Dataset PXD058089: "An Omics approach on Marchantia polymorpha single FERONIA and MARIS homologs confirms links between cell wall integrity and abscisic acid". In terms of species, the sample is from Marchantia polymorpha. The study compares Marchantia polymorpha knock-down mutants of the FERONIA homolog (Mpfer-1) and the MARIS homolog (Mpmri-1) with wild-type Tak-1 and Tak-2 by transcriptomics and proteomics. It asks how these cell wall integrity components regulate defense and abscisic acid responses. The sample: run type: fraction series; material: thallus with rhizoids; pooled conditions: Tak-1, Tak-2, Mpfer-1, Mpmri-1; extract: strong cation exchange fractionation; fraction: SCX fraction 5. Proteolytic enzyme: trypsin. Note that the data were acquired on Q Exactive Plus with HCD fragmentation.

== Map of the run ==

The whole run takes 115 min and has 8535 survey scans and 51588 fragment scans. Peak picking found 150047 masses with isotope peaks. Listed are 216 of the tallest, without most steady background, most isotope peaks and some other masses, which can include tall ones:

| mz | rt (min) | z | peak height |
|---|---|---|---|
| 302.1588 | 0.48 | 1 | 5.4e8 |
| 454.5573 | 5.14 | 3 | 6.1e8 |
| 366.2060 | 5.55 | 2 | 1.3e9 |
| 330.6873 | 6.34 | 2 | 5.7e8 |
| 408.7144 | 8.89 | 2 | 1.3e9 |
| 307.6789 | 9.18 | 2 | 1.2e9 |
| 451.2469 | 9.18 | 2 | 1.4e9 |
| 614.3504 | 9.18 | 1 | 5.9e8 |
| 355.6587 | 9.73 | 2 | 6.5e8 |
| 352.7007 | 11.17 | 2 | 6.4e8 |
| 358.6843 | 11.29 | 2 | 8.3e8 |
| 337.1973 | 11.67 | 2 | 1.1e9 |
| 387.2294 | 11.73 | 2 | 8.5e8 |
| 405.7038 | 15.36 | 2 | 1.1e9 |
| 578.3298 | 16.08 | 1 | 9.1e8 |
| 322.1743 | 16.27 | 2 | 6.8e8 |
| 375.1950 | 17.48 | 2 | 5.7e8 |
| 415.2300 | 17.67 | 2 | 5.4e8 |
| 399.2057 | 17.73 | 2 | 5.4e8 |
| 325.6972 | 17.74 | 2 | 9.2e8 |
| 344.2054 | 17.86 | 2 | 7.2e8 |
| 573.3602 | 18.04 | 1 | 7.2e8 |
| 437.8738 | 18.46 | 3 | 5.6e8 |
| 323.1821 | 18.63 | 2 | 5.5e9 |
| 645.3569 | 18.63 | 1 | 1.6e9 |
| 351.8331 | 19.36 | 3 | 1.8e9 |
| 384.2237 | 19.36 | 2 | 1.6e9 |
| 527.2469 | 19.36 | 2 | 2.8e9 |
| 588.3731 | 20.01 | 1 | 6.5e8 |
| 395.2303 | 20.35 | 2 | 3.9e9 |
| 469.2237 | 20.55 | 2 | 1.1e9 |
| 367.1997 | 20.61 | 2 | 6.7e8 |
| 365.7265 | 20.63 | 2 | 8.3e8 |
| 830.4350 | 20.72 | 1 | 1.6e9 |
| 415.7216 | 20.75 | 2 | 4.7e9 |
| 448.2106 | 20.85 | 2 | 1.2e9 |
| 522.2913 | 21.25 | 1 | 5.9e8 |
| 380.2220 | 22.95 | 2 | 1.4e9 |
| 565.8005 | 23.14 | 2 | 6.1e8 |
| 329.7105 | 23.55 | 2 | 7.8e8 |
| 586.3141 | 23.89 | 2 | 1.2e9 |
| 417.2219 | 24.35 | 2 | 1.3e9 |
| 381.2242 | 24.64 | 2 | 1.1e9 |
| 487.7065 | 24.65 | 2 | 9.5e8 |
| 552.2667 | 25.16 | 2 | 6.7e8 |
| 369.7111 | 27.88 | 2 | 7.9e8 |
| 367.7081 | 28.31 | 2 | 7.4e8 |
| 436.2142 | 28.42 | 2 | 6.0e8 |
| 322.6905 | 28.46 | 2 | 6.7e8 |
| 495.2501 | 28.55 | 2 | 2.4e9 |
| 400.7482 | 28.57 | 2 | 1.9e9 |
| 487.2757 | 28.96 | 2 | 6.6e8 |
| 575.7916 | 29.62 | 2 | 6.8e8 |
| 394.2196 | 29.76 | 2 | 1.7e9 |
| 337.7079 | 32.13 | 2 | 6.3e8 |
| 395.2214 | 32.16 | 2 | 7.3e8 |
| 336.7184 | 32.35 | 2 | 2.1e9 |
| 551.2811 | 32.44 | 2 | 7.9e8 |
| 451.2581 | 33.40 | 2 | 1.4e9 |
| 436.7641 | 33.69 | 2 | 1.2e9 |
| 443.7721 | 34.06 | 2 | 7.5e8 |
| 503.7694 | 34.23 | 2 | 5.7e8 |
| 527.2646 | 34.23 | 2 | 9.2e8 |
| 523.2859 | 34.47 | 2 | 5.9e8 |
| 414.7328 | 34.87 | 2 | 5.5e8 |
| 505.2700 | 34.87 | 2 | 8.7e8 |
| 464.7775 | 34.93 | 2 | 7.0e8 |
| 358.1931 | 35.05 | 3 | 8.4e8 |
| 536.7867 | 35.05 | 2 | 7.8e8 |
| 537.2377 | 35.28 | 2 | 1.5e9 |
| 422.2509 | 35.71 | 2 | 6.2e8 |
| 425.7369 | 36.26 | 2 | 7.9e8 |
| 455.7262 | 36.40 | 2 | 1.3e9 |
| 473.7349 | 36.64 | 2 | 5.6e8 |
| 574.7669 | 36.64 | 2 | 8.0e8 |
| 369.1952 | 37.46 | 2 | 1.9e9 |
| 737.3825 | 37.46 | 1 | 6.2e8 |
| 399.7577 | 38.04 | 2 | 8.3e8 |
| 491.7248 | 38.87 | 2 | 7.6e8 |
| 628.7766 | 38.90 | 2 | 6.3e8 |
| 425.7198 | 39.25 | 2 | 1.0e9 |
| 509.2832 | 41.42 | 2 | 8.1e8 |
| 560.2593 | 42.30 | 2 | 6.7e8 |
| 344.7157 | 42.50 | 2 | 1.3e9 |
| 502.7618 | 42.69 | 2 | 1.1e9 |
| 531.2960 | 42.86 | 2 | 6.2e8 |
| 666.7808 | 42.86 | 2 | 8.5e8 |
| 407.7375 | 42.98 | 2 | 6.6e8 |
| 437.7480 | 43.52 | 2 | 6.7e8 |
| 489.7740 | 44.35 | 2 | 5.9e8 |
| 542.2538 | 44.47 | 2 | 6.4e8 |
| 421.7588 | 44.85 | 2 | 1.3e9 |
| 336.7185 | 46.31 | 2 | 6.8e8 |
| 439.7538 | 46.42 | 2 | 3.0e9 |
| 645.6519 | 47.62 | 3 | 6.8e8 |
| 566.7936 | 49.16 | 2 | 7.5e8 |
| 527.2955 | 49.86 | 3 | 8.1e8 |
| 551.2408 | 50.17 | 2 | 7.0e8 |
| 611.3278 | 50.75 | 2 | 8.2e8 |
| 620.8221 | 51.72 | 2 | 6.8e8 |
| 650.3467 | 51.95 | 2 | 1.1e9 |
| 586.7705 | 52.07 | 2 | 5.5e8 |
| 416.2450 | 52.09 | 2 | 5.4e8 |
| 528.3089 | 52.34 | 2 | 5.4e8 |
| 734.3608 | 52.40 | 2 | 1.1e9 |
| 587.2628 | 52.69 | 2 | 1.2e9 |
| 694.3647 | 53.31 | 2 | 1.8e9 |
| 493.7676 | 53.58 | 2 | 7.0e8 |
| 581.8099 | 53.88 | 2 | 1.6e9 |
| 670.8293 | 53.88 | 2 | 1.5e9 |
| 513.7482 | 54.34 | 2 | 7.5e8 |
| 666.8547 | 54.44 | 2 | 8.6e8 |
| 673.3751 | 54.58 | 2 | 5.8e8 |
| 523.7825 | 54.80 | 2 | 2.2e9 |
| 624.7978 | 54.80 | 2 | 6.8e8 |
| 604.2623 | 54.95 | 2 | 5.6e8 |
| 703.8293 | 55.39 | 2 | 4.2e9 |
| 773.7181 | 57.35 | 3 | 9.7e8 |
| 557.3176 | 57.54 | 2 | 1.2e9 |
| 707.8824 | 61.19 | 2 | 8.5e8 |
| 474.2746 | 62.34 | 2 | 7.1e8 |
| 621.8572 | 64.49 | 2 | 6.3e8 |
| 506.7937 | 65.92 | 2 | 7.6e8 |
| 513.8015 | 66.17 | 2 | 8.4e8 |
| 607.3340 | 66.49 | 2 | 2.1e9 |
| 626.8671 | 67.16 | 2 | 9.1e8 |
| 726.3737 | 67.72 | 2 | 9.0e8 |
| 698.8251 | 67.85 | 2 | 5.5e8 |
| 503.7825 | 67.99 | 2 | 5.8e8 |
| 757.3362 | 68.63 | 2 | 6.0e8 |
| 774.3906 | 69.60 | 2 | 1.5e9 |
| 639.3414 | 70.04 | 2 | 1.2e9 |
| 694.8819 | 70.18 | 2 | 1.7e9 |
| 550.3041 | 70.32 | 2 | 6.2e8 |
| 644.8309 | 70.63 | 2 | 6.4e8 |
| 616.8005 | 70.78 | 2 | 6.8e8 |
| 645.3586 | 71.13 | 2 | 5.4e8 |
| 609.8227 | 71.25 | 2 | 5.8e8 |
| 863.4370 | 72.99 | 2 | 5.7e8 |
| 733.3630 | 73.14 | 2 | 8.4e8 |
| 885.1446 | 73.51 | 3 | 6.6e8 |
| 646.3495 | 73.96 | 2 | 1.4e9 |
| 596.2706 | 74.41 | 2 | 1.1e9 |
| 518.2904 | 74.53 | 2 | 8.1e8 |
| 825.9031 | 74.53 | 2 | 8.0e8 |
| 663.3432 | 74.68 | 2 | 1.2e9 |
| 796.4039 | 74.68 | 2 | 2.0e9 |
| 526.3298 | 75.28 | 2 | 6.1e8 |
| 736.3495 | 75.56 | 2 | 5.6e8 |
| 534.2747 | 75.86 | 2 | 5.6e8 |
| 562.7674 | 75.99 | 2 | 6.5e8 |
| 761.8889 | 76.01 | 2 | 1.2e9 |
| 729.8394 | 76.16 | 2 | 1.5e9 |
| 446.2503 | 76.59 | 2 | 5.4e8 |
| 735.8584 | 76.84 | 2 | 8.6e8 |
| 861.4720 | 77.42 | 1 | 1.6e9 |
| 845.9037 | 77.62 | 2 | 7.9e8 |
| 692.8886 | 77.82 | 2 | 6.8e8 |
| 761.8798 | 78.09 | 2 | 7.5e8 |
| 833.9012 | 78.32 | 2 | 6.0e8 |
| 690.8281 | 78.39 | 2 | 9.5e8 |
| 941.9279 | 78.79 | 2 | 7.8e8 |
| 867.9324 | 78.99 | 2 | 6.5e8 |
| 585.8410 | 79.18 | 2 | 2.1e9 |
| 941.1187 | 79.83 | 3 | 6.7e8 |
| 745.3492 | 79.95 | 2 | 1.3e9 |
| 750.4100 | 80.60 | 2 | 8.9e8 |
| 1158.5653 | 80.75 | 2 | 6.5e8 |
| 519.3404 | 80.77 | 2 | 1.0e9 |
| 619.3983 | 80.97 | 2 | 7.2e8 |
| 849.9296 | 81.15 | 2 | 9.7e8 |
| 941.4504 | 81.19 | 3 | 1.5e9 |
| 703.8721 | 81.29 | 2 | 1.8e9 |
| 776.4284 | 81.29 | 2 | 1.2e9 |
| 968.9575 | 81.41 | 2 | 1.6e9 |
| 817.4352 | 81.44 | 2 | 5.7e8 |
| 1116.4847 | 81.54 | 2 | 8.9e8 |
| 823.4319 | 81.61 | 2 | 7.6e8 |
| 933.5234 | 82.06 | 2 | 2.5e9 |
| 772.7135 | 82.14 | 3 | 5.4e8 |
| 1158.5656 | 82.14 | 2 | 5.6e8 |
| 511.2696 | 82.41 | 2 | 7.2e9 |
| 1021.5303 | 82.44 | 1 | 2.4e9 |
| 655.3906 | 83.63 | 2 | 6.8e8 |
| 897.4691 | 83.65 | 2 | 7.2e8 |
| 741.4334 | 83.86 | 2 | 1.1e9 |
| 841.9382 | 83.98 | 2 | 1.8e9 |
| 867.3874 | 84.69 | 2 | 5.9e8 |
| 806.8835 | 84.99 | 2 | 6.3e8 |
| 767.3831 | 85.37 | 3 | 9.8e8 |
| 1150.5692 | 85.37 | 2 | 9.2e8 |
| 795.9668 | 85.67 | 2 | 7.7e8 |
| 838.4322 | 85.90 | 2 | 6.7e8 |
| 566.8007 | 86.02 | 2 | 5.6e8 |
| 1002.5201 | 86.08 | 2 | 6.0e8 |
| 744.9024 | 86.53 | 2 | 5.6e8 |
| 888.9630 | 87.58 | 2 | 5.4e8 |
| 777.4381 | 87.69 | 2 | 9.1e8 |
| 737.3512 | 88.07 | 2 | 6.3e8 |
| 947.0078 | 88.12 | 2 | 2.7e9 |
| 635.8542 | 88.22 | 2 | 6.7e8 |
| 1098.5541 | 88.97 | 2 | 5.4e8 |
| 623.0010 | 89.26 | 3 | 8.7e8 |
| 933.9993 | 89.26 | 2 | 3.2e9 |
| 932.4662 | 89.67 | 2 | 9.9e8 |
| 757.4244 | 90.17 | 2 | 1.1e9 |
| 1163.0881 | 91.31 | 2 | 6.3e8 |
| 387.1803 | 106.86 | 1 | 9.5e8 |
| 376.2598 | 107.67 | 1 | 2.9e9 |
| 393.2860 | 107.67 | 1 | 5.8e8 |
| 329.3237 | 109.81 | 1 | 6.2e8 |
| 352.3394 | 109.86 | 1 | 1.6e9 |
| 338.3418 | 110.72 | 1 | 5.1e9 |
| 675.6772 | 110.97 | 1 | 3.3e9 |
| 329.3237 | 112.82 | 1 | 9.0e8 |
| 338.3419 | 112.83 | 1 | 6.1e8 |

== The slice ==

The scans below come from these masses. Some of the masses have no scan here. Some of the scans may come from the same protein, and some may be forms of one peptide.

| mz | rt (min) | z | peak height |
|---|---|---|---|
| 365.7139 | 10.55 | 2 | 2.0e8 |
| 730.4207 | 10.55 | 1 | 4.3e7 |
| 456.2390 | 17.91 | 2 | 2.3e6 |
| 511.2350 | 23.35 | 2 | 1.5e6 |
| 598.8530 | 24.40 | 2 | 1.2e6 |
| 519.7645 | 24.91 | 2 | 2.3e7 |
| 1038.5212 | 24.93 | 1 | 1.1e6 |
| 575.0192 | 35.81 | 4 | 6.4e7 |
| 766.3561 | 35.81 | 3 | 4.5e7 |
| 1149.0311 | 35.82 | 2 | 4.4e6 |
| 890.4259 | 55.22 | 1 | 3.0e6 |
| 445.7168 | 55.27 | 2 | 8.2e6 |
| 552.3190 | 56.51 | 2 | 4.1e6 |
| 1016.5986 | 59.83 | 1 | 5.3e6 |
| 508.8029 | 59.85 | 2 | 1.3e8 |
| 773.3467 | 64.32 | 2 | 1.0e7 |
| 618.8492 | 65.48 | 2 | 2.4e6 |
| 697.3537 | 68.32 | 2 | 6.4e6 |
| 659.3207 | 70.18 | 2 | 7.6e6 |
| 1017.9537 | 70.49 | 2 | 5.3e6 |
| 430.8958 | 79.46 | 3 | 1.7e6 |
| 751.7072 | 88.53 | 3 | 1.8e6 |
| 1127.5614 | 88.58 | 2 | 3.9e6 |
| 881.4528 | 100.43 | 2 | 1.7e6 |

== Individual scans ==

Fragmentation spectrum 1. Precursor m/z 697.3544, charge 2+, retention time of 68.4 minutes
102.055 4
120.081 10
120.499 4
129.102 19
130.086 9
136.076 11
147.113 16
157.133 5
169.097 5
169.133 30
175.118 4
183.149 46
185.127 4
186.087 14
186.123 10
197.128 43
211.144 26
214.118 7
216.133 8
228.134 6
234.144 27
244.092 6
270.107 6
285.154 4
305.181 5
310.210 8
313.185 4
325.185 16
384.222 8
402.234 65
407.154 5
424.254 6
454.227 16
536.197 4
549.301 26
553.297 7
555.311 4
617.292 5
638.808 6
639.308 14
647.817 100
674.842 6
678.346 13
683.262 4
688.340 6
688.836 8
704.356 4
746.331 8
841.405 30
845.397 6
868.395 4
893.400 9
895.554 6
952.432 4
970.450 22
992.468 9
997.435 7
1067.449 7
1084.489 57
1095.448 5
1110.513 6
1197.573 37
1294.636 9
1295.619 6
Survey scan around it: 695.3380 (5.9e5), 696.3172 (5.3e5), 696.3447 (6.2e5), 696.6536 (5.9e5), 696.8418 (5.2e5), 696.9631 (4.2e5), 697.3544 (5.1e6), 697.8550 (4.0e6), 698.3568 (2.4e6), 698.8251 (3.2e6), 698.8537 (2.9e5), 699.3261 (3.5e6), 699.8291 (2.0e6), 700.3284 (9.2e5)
ID: VPLNEYEFPASK, probability 99%
Ions assigned: 647.817 is y11(2+), 402.234 is y4, 1084.489 is y9, 183.149 is int(PL-CO), 197.128 is b2, 1197.573 is y10, 841.405 is y7, 169.133 is a2, 234.144 is y2, 211.144 is int(PL), 549.301 is y5, 970.450 is y8, 129.102 is y1-H2O, 325.185 is int(PLN), 147.113 is y1, 454.227 is int(PLNE), 639.308 is y11-NH3(2+), 678.346 is y6, 136.076 is imm(Y), 120.081 is imm(F), 1294.636 is y11, 130.086 is y1-NH3, 992.468 is b8, 688.836 is precursor-NH3(2+), 310.210 is b3, 746.331 is int(PLNEYE), 216.133 is y2-H2O, 384.222 is y4-H2O, 553.297 is b5, 228.134 is int(LN), 638.808 is y11-H2O(2+), 845.397 is b7, 244.092 is int(NE), 424.254 is b4, 688.340 is precursor-H2O(2+), 407.154 is int(NEY), 305.181 is y3, 617.292 is int(PLNEY), 169.097 is int(PA), 102.055 is imm(E), 952.432 is y8-H2O, 536.197 is int(NEYE)

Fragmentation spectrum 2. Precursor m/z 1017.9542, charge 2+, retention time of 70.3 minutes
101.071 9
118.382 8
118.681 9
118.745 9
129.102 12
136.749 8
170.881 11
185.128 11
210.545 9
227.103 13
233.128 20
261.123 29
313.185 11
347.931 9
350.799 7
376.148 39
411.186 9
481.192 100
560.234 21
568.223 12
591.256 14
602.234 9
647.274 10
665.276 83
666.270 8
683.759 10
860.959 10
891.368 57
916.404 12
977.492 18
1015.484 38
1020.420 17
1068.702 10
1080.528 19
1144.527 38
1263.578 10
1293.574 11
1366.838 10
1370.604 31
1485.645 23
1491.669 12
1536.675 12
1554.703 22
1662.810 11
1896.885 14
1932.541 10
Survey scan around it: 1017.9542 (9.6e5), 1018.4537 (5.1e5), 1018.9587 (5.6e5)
ID: WKM(+15.99)EPVEVEPEPSPYDS, probability 90%
Ions assigned: 481.192 is y4, 665.276 is y6, 891.368 is y8, 376.148 is int(PYD), 1144.527 is b9, 1015.484 is b8, 261.123 is int(PY), 1554.703 is b13, 560.234 is int(PSPYD), 233.128 is int(PY-CO), 1080.528 is b9-CH4SO, 1020.420 is y9, 591.256 is b4, 227.103 is int(EP), 568.223 is y5, 916.404 is y16-NH3(2+), 411.186 is int(PEPS)

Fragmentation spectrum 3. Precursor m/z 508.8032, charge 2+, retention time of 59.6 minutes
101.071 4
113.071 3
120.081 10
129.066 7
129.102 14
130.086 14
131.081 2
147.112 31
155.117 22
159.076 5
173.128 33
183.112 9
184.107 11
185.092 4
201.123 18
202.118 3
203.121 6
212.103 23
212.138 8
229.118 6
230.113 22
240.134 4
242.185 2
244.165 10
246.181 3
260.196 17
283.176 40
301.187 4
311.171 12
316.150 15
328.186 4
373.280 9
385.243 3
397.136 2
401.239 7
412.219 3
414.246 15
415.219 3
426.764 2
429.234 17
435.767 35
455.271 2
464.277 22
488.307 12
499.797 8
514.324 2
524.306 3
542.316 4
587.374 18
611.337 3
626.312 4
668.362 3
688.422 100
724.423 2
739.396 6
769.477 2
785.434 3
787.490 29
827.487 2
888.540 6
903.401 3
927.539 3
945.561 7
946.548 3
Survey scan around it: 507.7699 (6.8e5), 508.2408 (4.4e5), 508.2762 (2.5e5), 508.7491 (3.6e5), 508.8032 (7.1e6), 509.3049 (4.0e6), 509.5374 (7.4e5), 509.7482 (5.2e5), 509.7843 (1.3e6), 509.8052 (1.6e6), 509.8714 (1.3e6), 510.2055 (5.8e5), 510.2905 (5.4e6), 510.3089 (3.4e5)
ID: AGTVTVDIIK, probability 99%
Ions assigned: 688.422 is y6, 435.767 is y8-H2O(2+), 173.128 is int(TV-CO), 147.112 is y1, 787.490 is y7, 212.103 is b3-H2O, 464.277 is y9-H2O(2+), 230.113 is b3, 587.374 is y5, 201.123 is int(TV), 429.234 is int(TVDI), 260.196 is y2, 316.150 is int(TVD), 130.086 is y1-NH3, 129.102 is y1-H2O, 488.307 is y4, 311.171 is b4-H2O, 373.280 is y3, 183.112 is int(TV-H2O), 499.797 is precursor-H2O(2+), 401.239 is int(TVTV), 945.561 is y9, 129.066 is b2, 888.540 is y8, 739.396 is b8-H2O, 229.118 is int(DI), 159.076 is int(GT), 101.071 is a2, 328.186 is int(VDI), 626.312 is b7-H2O, 202.118 is a3, 412.219 is b5-H2O, 415.219 is int(VTVD), 385.243 is y7-H2O(2+), 769.477 is y7-H2O, 242.185 is y2-H2O, 131.081 is int(GT-CO)

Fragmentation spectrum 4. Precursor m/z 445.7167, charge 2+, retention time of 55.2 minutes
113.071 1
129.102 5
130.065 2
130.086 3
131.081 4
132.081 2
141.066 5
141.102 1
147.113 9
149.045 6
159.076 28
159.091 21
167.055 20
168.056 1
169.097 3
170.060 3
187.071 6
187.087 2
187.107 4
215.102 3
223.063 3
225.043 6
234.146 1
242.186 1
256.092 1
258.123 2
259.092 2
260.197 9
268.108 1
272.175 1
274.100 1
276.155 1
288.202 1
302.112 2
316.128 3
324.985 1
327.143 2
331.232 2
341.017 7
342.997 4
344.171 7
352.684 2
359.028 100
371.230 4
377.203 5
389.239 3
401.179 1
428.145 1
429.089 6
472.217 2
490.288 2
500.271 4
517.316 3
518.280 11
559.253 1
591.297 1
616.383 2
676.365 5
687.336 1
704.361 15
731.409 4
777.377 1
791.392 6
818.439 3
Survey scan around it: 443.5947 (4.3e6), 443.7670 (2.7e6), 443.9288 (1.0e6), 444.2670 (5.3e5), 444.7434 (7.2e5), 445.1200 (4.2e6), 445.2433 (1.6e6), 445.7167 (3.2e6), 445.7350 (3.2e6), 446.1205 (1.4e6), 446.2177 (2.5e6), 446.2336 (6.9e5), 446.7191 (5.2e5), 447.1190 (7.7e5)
ID: DAWEELK, probability 99%
Ions assigned: 159.076 is a2, 159.091 is imm(W), 704.361 is y5, 518.280 is y4, 260.197 is y2, 147.113 is y1, 344.171 is y5-NH3(2+), 187.071 is b2, 129.102 is y1-H2O, 500.271 is y4-H2O, 371.230 is y3-H2O, 130.086 is y1-NH3, 389.239 is y3, 352.684 is y5(2+), 687.336 is y5-NH3, 242.186 is y2-H2O

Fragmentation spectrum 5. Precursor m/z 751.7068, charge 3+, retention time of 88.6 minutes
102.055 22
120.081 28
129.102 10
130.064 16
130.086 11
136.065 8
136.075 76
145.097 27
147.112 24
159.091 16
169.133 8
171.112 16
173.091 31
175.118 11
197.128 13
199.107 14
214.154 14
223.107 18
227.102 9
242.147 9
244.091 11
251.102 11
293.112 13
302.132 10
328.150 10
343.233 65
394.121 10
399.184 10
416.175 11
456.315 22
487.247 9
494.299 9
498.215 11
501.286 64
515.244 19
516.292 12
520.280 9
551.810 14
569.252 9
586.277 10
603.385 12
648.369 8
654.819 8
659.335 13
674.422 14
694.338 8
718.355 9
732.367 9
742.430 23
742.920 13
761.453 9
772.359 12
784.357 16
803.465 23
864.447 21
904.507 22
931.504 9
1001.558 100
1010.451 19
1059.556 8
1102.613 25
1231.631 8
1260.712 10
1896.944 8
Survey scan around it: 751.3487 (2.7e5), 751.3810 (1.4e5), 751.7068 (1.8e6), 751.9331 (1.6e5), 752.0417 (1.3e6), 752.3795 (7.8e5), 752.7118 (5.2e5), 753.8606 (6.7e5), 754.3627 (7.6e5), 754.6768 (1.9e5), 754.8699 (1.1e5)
ID: TAENVAWSYETPTEAFLPVK, probability 99%
Ions assigned: 1001.558 is y9, 136.075 is imm(Y), 343.233 is y3, 501.286 is y9(2+), 173.091 is b2, 120.081 is imm(F), 145.097 is a2, 1102.613 is y10, 147.112 is y1, 803.465 is y7, 904.507 is y8, 102.055 is imm(E), 456.315 is y4, 515.244 is b5, 223.107 is int(SY-CO), 159.091 is imm(W), 171.112 is int(VA), 674.422 is y6, 551.810 is y10(2+), 199.107 is int(TP), 293.112 is int(YE), 197.128 is int(PV), 659.335 is int(PTEAFL), 603.385 is y5, 772.359 is b7, 416.175 is b4, 244.091 is int(EN), 130.086 is y1-NH3, 251.102 is int(SY), 498.215 is b5-NH3, 328.150 is int(ETP), 129.102 is y1-H2O, 399.184 is int(PTEA), 586.277 is b6, 302.132 is b3, 487.247 is a5, 569.252 is b6-NH3, 732.367 is y13-H2O(2+), 169.133 is int(PV-CO), 694.338 is y18(3+)

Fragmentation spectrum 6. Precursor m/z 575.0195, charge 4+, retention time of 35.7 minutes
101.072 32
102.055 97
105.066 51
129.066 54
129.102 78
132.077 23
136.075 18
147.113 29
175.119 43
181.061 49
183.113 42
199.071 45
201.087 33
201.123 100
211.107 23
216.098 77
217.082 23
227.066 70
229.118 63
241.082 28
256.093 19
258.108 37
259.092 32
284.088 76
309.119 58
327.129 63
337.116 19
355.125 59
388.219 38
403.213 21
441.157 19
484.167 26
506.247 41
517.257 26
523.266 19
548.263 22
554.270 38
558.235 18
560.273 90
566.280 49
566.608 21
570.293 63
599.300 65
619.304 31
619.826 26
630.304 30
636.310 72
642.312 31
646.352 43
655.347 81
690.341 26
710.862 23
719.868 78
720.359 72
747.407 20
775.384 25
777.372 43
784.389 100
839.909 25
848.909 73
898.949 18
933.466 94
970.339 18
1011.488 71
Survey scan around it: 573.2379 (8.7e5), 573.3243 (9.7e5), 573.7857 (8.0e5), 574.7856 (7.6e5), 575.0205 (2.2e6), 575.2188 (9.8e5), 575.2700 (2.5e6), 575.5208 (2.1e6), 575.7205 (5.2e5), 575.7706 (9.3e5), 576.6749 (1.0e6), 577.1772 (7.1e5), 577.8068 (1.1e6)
ID: EDGAEVEEEAVKPHSAGSSPGSK, probability 99%
Ions assigned: 784.389 is y16(2+), 201.123 is int(EV-CO), 102.055 is a1, 655.347 is y14(2+), 719.868 is y15(2+), 129.102 is y1-H2O, 216.098 is int(SAG), 284.088 is b3-H2O, 848.909 is y17(2+), 1011.488 is y11, 227.066 is b2-H2O, 599.300 is y18(3+), 570.293 is y12(2+), 229.118 is int(EV), 355.125 is b4-H2O, 129.066 is int(GA), 566.280 is y17(3+), 777.372 is y9, 506.247 is y11(2+), 388.219 is y4, 258.108 is int(GAE), 201.087 is int(AE), 101.072 is int(GA-CO), 259.092 is int(EE), 642.312 is y19(3+), 619.304 is y7, 147.113 is y1, 241.082 is int(EE-H2O), 619.826 is y13(2+), 484.167 is b5-H2O, 690.341 is y8, 775.384 is y16-H2O(2+), 839.909 is y17-H2O(2+), 211.107 is int(EV-H2O), 710.862 is y15-H2O(2+), 217.082 is a2, 523.266 is y16(3+)

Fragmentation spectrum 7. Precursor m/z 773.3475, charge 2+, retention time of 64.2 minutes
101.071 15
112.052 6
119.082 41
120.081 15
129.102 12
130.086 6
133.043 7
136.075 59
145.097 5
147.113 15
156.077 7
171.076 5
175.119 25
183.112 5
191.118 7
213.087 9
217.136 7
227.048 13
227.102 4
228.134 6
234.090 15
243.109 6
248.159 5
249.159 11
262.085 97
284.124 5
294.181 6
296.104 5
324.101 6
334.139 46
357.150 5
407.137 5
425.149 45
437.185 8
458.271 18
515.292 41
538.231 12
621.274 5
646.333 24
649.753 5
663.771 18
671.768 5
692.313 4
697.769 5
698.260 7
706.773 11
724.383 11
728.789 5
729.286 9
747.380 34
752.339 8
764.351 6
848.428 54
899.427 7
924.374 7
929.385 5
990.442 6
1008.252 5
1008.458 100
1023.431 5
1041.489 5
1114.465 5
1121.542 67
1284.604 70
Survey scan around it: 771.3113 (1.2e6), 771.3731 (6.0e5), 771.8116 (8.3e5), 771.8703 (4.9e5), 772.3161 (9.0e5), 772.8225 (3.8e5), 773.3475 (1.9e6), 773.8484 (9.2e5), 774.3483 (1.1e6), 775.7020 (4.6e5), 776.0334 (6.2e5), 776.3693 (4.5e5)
ID: TC(+57.02)YLC(+57.02)TTMGPSVR, probability 99%
Ions assigned: 1008.458 is y9, 262.085 is b2, 1284.604 is y11, 1121.542 is y10, 136.075 is imm(Y), 848.428 is y8, 425.149 is b3, 515.292 is y5, 747.380 is y7, 175.119 is y1, 646.333 is y6, 458.271 is y4, 234.090 is a2, 538.231 is b4, 437.185 is int(C(+57.02)YL), 133.043 is imm(C(cam)), 698.260 is b5, 990.442 is y9-H2O, 324.101 is int(C(+57.02)Y), 296.104 is int(C(+57.02)Y-CO), 407.137 is b3-H2O

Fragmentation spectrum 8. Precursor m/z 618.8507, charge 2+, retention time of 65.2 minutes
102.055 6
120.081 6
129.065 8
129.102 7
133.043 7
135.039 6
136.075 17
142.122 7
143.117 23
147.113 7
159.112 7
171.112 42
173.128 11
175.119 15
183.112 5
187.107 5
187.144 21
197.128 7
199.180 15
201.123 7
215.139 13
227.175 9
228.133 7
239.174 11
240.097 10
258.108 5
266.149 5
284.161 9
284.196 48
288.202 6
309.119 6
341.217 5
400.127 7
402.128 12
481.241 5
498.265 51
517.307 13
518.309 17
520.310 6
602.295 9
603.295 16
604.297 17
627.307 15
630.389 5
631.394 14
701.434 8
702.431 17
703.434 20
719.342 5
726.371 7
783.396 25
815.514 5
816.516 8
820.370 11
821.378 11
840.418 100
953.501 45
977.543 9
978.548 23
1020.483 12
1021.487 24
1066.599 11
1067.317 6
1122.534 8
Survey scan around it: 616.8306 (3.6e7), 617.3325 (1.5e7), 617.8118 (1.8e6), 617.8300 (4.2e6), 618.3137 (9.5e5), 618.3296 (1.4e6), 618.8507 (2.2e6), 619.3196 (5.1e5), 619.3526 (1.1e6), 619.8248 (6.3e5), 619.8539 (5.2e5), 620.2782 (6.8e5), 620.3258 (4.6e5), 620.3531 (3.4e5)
ID: AVILGGVEPPER, probability 99%
Ions assigned: 840.418 is y8, 498.265 is y4, 284.196 is b3, 953.501 is y9, 171.112 is b2, 783.396 is y7, 143.117 is a2, 627.307 is y5, 199.180 is int(IL-CO), 175.119 is y1, 227.175 is int(IL), 228.133 is int(LGG), 726.371 is y6, 102.055 is imm(E), 341.217 is int(ILGG), 481.241 is y4-NH3

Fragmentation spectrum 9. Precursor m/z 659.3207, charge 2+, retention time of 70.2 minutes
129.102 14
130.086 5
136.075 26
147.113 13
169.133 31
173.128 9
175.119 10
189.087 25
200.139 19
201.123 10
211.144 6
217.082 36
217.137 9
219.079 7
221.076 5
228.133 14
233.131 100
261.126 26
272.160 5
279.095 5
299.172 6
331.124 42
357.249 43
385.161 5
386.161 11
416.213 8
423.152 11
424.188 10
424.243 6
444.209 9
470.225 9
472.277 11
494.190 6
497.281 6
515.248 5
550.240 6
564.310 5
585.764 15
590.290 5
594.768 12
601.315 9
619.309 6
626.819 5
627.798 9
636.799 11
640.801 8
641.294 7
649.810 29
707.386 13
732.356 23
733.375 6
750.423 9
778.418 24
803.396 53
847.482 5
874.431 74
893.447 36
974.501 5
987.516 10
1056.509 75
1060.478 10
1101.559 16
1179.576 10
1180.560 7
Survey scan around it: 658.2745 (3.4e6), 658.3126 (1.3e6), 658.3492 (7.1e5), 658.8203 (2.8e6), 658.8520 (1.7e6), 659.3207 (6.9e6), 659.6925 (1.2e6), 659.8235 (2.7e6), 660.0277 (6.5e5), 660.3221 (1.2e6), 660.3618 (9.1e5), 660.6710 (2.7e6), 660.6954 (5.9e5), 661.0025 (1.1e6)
ID: SENLAAMEDPLK, probability 99%
Ions assigned: 874.431 is y8, 803.396 is y7, 357.249 is y3, 331.124 is b3, 217.082 is b2, 189.087 is a2, 732.356 is y6, 1101.559 is y10, 129.102 is y1-H2O, 147.113 is y1, 472.277 is y4, 987.516 is y9, 601.315 is y5, 444.209 is b4, 416.213 is a4, 299.172 is int(NLA), 130.086 is y1-NH3, 515.248 is b5

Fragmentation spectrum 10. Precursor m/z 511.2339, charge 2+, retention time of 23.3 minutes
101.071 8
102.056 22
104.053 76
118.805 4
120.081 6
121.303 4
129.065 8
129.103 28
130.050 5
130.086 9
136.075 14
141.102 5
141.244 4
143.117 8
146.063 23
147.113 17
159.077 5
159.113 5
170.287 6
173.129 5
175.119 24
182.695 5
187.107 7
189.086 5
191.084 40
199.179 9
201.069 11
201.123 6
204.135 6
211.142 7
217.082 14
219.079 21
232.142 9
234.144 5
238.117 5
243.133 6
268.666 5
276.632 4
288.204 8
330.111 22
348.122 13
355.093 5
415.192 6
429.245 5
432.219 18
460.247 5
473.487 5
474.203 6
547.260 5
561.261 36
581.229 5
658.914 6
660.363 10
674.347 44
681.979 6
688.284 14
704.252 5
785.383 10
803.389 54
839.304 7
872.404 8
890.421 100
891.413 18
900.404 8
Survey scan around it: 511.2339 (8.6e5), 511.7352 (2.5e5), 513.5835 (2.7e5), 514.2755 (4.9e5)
ID: MSELERQE, probability 99%
Ions assigned: 890.421 is y7, 104.053 is imm(M), 803.389 is y6, 674.347 is y5, 191.084 is a2, 561.261 is y4, 102.056 is imm(E), 330.111 is b3-H2O, 219.079 is b2, 432.219 is y3, 217.082 is int(SE), 348.122 is b3, 201.069 is b2-H2O, 785.383 is y6-H2O, 872.404 is y7-H2O, 101.071 is imm(Q), 243.133 is int(EL), 415.192 is y3-NH3, 189.086 is int(SE-CO), 130.050 is y1-H2O

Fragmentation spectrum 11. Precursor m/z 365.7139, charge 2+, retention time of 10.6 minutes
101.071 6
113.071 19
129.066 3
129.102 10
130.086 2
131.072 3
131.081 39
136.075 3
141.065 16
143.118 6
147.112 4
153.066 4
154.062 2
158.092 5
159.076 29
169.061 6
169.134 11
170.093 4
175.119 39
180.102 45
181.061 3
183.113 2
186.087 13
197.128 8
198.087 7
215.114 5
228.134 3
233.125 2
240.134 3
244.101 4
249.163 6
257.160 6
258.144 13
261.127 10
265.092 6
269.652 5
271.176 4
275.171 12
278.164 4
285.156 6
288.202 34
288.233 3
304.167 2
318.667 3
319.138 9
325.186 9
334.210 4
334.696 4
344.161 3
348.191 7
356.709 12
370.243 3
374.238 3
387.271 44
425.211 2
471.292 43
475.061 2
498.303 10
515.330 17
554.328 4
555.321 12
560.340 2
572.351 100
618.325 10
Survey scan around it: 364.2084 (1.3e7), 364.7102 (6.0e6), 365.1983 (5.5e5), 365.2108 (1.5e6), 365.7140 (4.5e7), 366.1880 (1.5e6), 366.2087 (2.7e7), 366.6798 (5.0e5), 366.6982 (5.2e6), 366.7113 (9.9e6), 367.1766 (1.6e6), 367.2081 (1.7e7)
ID: GTGQVIR, probability 99%
Ions assigned: 572.351 is y5, 387.271 is y3, 131.081 is a2, 175.119 is y1, 288.202 is y2, 159.076 is b2, 515.330 is y4, 141.065 is b2-H2O, 186.087 is int(GQ), 356.709 is precursor-H2O(2+), 555.321 is y5-NH3, 498.303 is y4-NH3, 198.087 is b3-H2O, 285.156 is int(GQV), 101.071 is imm(Q), 158.092 is y1-NH3, 271.176 is y2-NH3, 278.164 is y5-NH3(2+), 370.243 is y3-NH3, 228.134 is int(QV), 425.211 is b5-H2O

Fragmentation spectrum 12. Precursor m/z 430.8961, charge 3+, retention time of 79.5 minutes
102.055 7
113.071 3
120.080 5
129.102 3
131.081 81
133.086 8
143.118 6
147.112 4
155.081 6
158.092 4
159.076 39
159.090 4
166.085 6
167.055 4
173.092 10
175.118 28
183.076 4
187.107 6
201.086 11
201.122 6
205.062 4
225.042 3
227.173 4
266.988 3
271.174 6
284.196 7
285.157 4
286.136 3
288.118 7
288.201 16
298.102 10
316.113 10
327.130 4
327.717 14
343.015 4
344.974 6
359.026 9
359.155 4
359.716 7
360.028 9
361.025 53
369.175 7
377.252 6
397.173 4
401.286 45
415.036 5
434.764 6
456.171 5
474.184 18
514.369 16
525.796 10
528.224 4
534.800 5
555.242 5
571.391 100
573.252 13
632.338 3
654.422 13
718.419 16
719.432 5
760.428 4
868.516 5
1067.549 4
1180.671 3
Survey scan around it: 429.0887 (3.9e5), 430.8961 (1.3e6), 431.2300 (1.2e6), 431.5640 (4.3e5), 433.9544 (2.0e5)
ID: SAEADVM(+15.99)GLLLR, probability 99%
Ions assigned: 571.391 is y5, 131.081 is a2, 401.286 is y3, 159.076 is b2, 175.118 is y1, 474.184 is b5, 288.201 is y2, 718.419 is y6, 514.369 is y4, 327.717 is y6-CH4SO(2+), 573.252 is b6, 201.086 is int(AE), 316.113 is int(EAD), 173.092 is int(AE-CO), 298.102 is int(EAD-H2O), 102.055 is imm(E), 288.118 is b3, 284.196 is int(GLL), 359.716 is y6(2+), 271.174 is y2-NH3, 456.171 is b5-H2O, 555.242 is b6-H2O, 183.076 is int(AE-H2O), 205.062 is int(M(+15.99)G), 227.173 is int(LL), 158.092 is y1-NH3, 359.155 is b4

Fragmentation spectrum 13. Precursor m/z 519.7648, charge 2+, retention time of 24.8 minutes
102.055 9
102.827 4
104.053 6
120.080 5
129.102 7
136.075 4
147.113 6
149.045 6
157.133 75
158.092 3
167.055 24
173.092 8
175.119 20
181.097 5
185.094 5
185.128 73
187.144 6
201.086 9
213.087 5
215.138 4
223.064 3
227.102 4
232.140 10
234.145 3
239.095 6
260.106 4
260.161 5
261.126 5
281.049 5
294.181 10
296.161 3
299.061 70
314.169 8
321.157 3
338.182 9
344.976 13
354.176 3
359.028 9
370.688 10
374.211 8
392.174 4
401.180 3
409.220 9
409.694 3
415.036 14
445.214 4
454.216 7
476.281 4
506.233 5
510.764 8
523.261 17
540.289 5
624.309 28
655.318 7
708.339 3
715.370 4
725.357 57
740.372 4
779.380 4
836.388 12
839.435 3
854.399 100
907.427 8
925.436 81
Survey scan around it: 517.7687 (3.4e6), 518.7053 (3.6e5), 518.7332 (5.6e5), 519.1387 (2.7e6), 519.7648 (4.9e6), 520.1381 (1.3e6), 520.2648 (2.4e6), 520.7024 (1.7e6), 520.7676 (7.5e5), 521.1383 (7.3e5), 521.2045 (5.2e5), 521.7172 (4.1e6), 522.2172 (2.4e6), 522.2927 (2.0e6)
ID: IAETTNAYR, probability 99%
Ions assigned: 854.399 is y7, 925.436 is y8, 157.133 is a2, 185.128 is b2, 725.357 is y6, 624.309 is y5, 175.119 is y1, 523.261 is y4, 836.388 is y7-H2O, 201.086 is int(AE), 338.182 is y2, 102.055 is imm(E), 409.220 is y3, 907.427 is y8-H2O, 314.169 is b3, 173.092 is int(AE-CO), 454.216 is y8-H2O(2+), 506.233 is y4-NH3, 136.075 is imm(Y), 354.176 is y6-H2O(2+), 296.161 is b3-H2O, 321.157 is y2-NH3, 158.092 is y1-NH3

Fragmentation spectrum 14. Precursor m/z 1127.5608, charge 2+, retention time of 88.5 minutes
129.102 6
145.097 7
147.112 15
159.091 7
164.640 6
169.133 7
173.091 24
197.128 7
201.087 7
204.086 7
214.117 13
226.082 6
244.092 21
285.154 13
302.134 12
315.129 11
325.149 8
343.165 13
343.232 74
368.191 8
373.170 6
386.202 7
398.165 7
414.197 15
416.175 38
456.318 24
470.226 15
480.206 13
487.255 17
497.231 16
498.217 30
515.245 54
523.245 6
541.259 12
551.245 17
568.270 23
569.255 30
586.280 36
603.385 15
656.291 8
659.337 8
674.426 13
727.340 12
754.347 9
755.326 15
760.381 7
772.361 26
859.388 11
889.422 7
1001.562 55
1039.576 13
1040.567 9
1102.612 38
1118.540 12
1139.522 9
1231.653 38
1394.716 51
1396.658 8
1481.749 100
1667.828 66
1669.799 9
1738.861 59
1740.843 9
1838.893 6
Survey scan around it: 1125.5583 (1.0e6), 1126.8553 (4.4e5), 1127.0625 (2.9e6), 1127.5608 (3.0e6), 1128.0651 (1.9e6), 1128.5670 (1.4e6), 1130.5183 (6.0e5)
ID: TAENVAWSYETPTEAFLPVK with an M+1 precursor, probability 99%
Ions assigned: 1481.749 is y13, 343.232 is y3, 1667.828 is y14, 1738.861 is y15, 1001.562 is y9, 515.245 is b5, 1394.716 is y12, 1102.612 is y10, 1231.653 is y11, 416.175 is b4, 586.280 is b6, 569.255 is b6-NH3, 498.217 is b5-NH3, 772.361 is b7, 173.091 is b2, 456.318 is y4, 568.270 is b6-H2O, 244.092 is int(EN), 497.231 is b5-H2O, 147.112 is y1, 603.385 is y5, 414.197 is int(AENV), 674.426 is y6, 214.117 is int(NV), 285.154 is int(NVA), 1118.540 is precursor-NH3(2+), 302.134 is b3, 859.388 is b8, 315.129 is int(AEN), 754.347 is b7-H2O, 659.337 is int(PTEAFL), 197.128 is int(PV), 169.133 is int(PV-CO), 201.087 is int(AE), 145.097 is a2, 398.165 is b4-H2O, 159.091 is imm(W), 226.082 is int(EN-H2O), 129.102 is y1-H2O

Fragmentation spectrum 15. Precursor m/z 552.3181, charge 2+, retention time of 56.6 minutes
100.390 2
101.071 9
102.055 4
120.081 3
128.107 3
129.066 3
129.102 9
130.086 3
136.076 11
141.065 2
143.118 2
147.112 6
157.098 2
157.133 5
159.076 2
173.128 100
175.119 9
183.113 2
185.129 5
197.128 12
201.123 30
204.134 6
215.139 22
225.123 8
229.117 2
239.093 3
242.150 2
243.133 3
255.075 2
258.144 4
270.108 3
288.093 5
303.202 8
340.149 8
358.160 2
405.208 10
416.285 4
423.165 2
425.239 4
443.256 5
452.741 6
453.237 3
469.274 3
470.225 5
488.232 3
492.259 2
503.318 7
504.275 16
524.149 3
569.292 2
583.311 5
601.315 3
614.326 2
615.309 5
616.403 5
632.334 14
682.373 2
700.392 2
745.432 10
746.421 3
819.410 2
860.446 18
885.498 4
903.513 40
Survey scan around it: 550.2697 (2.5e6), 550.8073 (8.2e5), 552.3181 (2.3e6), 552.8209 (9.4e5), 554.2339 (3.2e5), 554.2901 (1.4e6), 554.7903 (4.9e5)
ID: TVGTEISIVGK, probability 99%
Ions assigned: 173.128 is a2, 903.513 is y9, 201.123 is b2, 129.102 is y1-H2O, 303.202 is y3, 503.318 is y5, 204.134 is y2, 147.112 is y1, 470.225 is b5-H2O, 616.403 is y6, 443.256 is y9-H2O(2+), 583.311 is b6-H2O, 258.144 is b3, 102.055 is imm(E), 885.498 is y9-H2O, 416.285 is y4, 601.315 is b6, 130.086 is y1-NH3, 488.232 is b5, 183.113 is b2-H2O, 159.076 is int(GT), 141.065 is int(GT-H2O), 157.098 is int(VG)
Probable co-eluting peptide: EIDLQVTER, charge 2, m/z 551.79; its peaks: 175.119 is y1, 243.133 is b2, 358.160 is b3, 405.208 is y3, 504.275 is y4, 632.334 is y5, 860.446 is y7

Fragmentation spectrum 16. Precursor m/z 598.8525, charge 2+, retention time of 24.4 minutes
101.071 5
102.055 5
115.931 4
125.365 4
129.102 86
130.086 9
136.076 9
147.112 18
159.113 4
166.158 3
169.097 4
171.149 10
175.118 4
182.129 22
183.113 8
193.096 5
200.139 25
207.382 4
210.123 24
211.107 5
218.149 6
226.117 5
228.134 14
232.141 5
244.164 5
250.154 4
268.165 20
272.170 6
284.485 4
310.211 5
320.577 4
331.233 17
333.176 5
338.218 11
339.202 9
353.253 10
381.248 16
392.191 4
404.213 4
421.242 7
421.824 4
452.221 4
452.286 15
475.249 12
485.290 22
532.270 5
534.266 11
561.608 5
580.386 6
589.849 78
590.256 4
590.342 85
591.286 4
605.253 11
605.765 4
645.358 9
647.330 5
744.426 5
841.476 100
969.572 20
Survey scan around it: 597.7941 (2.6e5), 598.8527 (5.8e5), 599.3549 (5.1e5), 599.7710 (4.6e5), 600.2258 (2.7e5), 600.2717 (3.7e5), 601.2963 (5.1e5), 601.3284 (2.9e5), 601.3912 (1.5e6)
ID: QVKPVAVAAGEK, probability 99%
Ions assigned: 841.476 is y9, 129.102 is y1-H2O, 590.342 is precursor-NH3(2+), 589.849 is precursor-H2O(2+), 200.139 is a2, 210.123 is b2-H2O, 485.290 is y10(2+), 969.572 is y10, 268.165 is int(PVA), 147.112 is y1, 228.134 is b2, 475.249 is y5, 338.218 is b3-H2O, 645.358 is y7, 339.202 is b3-NH3, 130.086 is y1-NH3, 421.242 is y9(2+), 101.071 is a1, 333.176 is y3, 102.055 is imm(E), 744.426 is y8, 211.107 is b2-NH3, 404.213 is y4

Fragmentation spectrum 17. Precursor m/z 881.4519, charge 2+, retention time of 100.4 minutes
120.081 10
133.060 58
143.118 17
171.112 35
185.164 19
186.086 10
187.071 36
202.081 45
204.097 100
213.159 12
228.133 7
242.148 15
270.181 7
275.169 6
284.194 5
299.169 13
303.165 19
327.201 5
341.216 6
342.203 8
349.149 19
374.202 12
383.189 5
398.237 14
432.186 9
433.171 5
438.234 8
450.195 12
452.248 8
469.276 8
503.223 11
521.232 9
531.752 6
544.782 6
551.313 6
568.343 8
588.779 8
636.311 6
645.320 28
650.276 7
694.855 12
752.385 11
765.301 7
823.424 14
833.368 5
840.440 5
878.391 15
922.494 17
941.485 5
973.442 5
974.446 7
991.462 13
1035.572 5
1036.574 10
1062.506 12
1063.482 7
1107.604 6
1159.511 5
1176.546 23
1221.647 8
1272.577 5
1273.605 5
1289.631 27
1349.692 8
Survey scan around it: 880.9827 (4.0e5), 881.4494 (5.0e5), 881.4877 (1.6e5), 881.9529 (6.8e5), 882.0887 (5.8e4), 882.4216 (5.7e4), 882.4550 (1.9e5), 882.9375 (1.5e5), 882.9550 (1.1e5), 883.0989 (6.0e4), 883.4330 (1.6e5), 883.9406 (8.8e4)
ID: SNFTAEDLLANLVAVAN, probability 99%
Ions assigned: 204.097 is y2, 133.060 is y1, 202.081 is b2, 187.071 is y2-NH3, 171.112 is int(VA), 1289.631 is b12, 1176.546 is b11, 303.165 is y3, 349.149 is b3, 185.164 is int(LV-CO), 143.118 is int(VA-CO), 878.391 is b8, 242.148 is int(AVA), 398.237 is int(ANLV), 299.169 is int(LAN), 991.462 is b9, 213.159 is int(LV), 1062.506 is b10, 374.202 is y4, 450.195 is b4, 503.223 is b5-H2O, 186.086 is y2-H2O, 120.081 is imm(F), 432.186 is b4-H2O, 521.232 is b5, 342.203 is int(DLL), 765.301 is b7, 270.181 is int(VAV), 974.446 is b9-NH3, 650.276 is b6, 228.133 is int(NL), 341.216 is int(VAVA), 284.194 is int(LVA), 433.171 is b4-NH3, 327.201 is int(NLV), 1159.511 is b11-NH3

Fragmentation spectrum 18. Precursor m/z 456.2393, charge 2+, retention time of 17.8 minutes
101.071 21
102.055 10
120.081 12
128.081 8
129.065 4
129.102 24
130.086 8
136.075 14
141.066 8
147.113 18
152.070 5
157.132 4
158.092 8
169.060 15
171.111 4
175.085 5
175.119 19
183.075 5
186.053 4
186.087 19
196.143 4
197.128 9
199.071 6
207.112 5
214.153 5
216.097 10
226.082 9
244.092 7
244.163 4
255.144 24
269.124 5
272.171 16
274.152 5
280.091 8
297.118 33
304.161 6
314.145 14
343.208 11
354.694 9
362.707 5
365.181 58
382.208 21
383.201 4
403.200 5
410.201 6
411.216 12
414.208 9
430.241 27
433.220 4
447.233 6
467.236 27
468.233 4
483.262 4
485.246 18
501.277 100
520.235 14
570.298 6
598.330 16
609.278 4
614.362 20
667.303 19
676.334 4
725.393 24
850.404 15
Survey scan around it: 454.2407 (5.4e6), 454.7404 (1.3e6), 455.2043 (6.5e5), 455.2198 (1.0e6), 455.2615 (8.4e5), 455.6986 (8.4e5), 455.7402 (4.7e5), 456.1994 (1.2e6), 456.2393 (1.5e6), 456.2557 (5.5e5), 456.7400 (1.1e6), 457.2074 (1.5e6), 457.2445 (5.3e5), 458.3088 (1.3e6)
ID: unassigned

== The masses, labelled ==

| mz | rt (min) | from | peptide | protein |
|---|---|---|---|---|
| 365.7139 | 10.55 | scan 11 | GTGQVIR | Ribosomal protein (A0AAF6AMK8) |
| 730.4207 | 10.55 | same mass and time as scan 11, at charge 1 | GTGQVIR | Ribosomal protein (A0AAF6AMK8) |
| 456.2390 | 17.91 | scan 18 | not assigned | - |
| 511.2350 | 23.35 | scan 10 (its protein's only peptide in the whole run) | MSELERQE | AP complex subunit sigma (A0AAF6ARY4) (rests on one peptide) |
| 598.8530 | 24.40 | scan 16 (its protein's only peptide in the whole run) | QVKPVAVAAGEK | Uncharacterized protein (A0AAF6B2D4) (rests on one peptide) |
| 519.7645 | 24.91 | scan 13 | IAETTNAYR | DUF427 domain-containing protein (A0A176VXI3) |
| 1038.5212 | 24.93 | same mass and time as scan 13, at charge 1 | IAETTNAYR | DUF427 domain-containing protein (A0A176VXI3) |
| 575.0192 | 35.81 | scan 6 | EDGAEVEEEAVKPHSAGSSPGSK | 30S ribosomal protein 3, chloroplastic (A0A176VRD9) |
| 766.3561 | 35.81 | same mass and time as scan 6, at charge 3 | EDGAEVEEEAVKPHSAGSSPGSK | 30S ribosomal protein 3, chloroplastic (A0A176VRD9) |
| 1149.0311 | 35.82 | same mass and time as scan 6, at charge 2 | EDGAEVEEEAVKPHSAGSSPGSK | 30S ribosomal protein 3, chloroplastic (A0A176VRD9) |
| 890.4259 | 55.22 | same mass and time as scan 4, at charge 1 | DAWEELK | 30S ribosomal protein 3, chloroplastic (A0A176VRD9) |
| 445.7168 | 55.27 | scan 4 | DAWEELK | 30S ribosomal protein 3, chloroplastic (A0A176VRD9) |
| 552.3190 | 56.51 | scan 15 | TVGTEISIVGK | ATP-dependent RNA helicase (A0A176WML7) |
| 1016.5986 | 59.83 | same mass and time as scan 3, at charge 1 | AGTVTVDIIK | Ribosomal protein (A0AAF6AMK8) |
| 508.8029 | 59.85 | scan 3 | AGTVTVDIIK | Ribosomal protein (A0AAF6AMK8) |
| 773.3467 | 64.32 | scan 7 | TC(+57.02)YLC(+57.02)TTMGPSVR | Ribosomal protein (A0AAF6AMK8) |
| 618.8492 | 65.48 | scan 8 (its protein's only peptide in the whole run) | AVILGGVEPPER | Nucleoporin Nup133/Nup155-like N-terminal domain-containing protein (A0AAF6ATN5) (rests on one peptide) |
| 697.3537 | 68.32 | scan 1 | VPLNEYEFPASK | ATP-dependent RNA helicase (A0A176WML7) |
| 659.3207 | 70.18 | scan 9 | SENLAAMEDPLK | ATP-dependent Clp protease proteolytic subunit (A0A176VID4) |
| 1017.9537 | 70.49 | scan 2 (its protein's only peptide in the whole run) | WKM(+15.99)EPVEVEPEPSPYDS | Ricin B lectin domain-containing protein (A0A176VHH5) (rests on one peptide) |
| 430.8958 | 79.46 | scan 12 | SAEADVM(+15.99)GLLLR | ATP-dependent Clp protease proteolytic subunit (A0A176VID4) |
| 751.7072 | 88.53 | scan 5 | TAENVAWSYETPTEAFLPVK | DUF427 domain-containing protein (A0A176VXI3) |
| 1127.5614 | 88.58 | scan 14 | TAENVAWSYETPTEAFLPVK with an M+1 precursor | DUF427 domain-containing protein (A0A176VXI3) |
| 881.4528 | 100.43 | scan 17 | SNFTAEDLLANLVAVAN | Ribosomal protein (A0AAF6AMK8) |

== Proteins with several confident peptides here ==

- Scans 1 and 15: 2 peptides of ATP-dependent RNA helicase (AXG93_4875s1170, A0A176WML7). These scans cover residues 10-20 and 501-512 of its 630 residues.
- Scans 3, 7, 11 and 17: 4 peptides of Ribosomal protein (Mp_1g07500, A0AAF6AMK8). These scans cover residues 156-162, 230-239, 266-282 and 299-311 of its 325 residues.
- Scans 4 and 6: 2 peptides of 30S ribosomal protein 3, chloroplastic (AXG93_731s1180, A0A176VRD9). These scans cover residues 70-92 and 144-150 of its 186 residues.
- Scans 5, 13 and 14: 2 peptides of DUF427 domain-containing protein (AXG93_2931s1070, A0A176VXI3). These scans cover residues 137-145 and 262-281 of its 330 residues.
- Scans 9 and 12: 2 peptides of ATP-dependent Clp protease proteolytic subunit (AXG93_154s1140, A0A176VID4). These scans cover residues 103-114 and 297-308 of its 320 residues.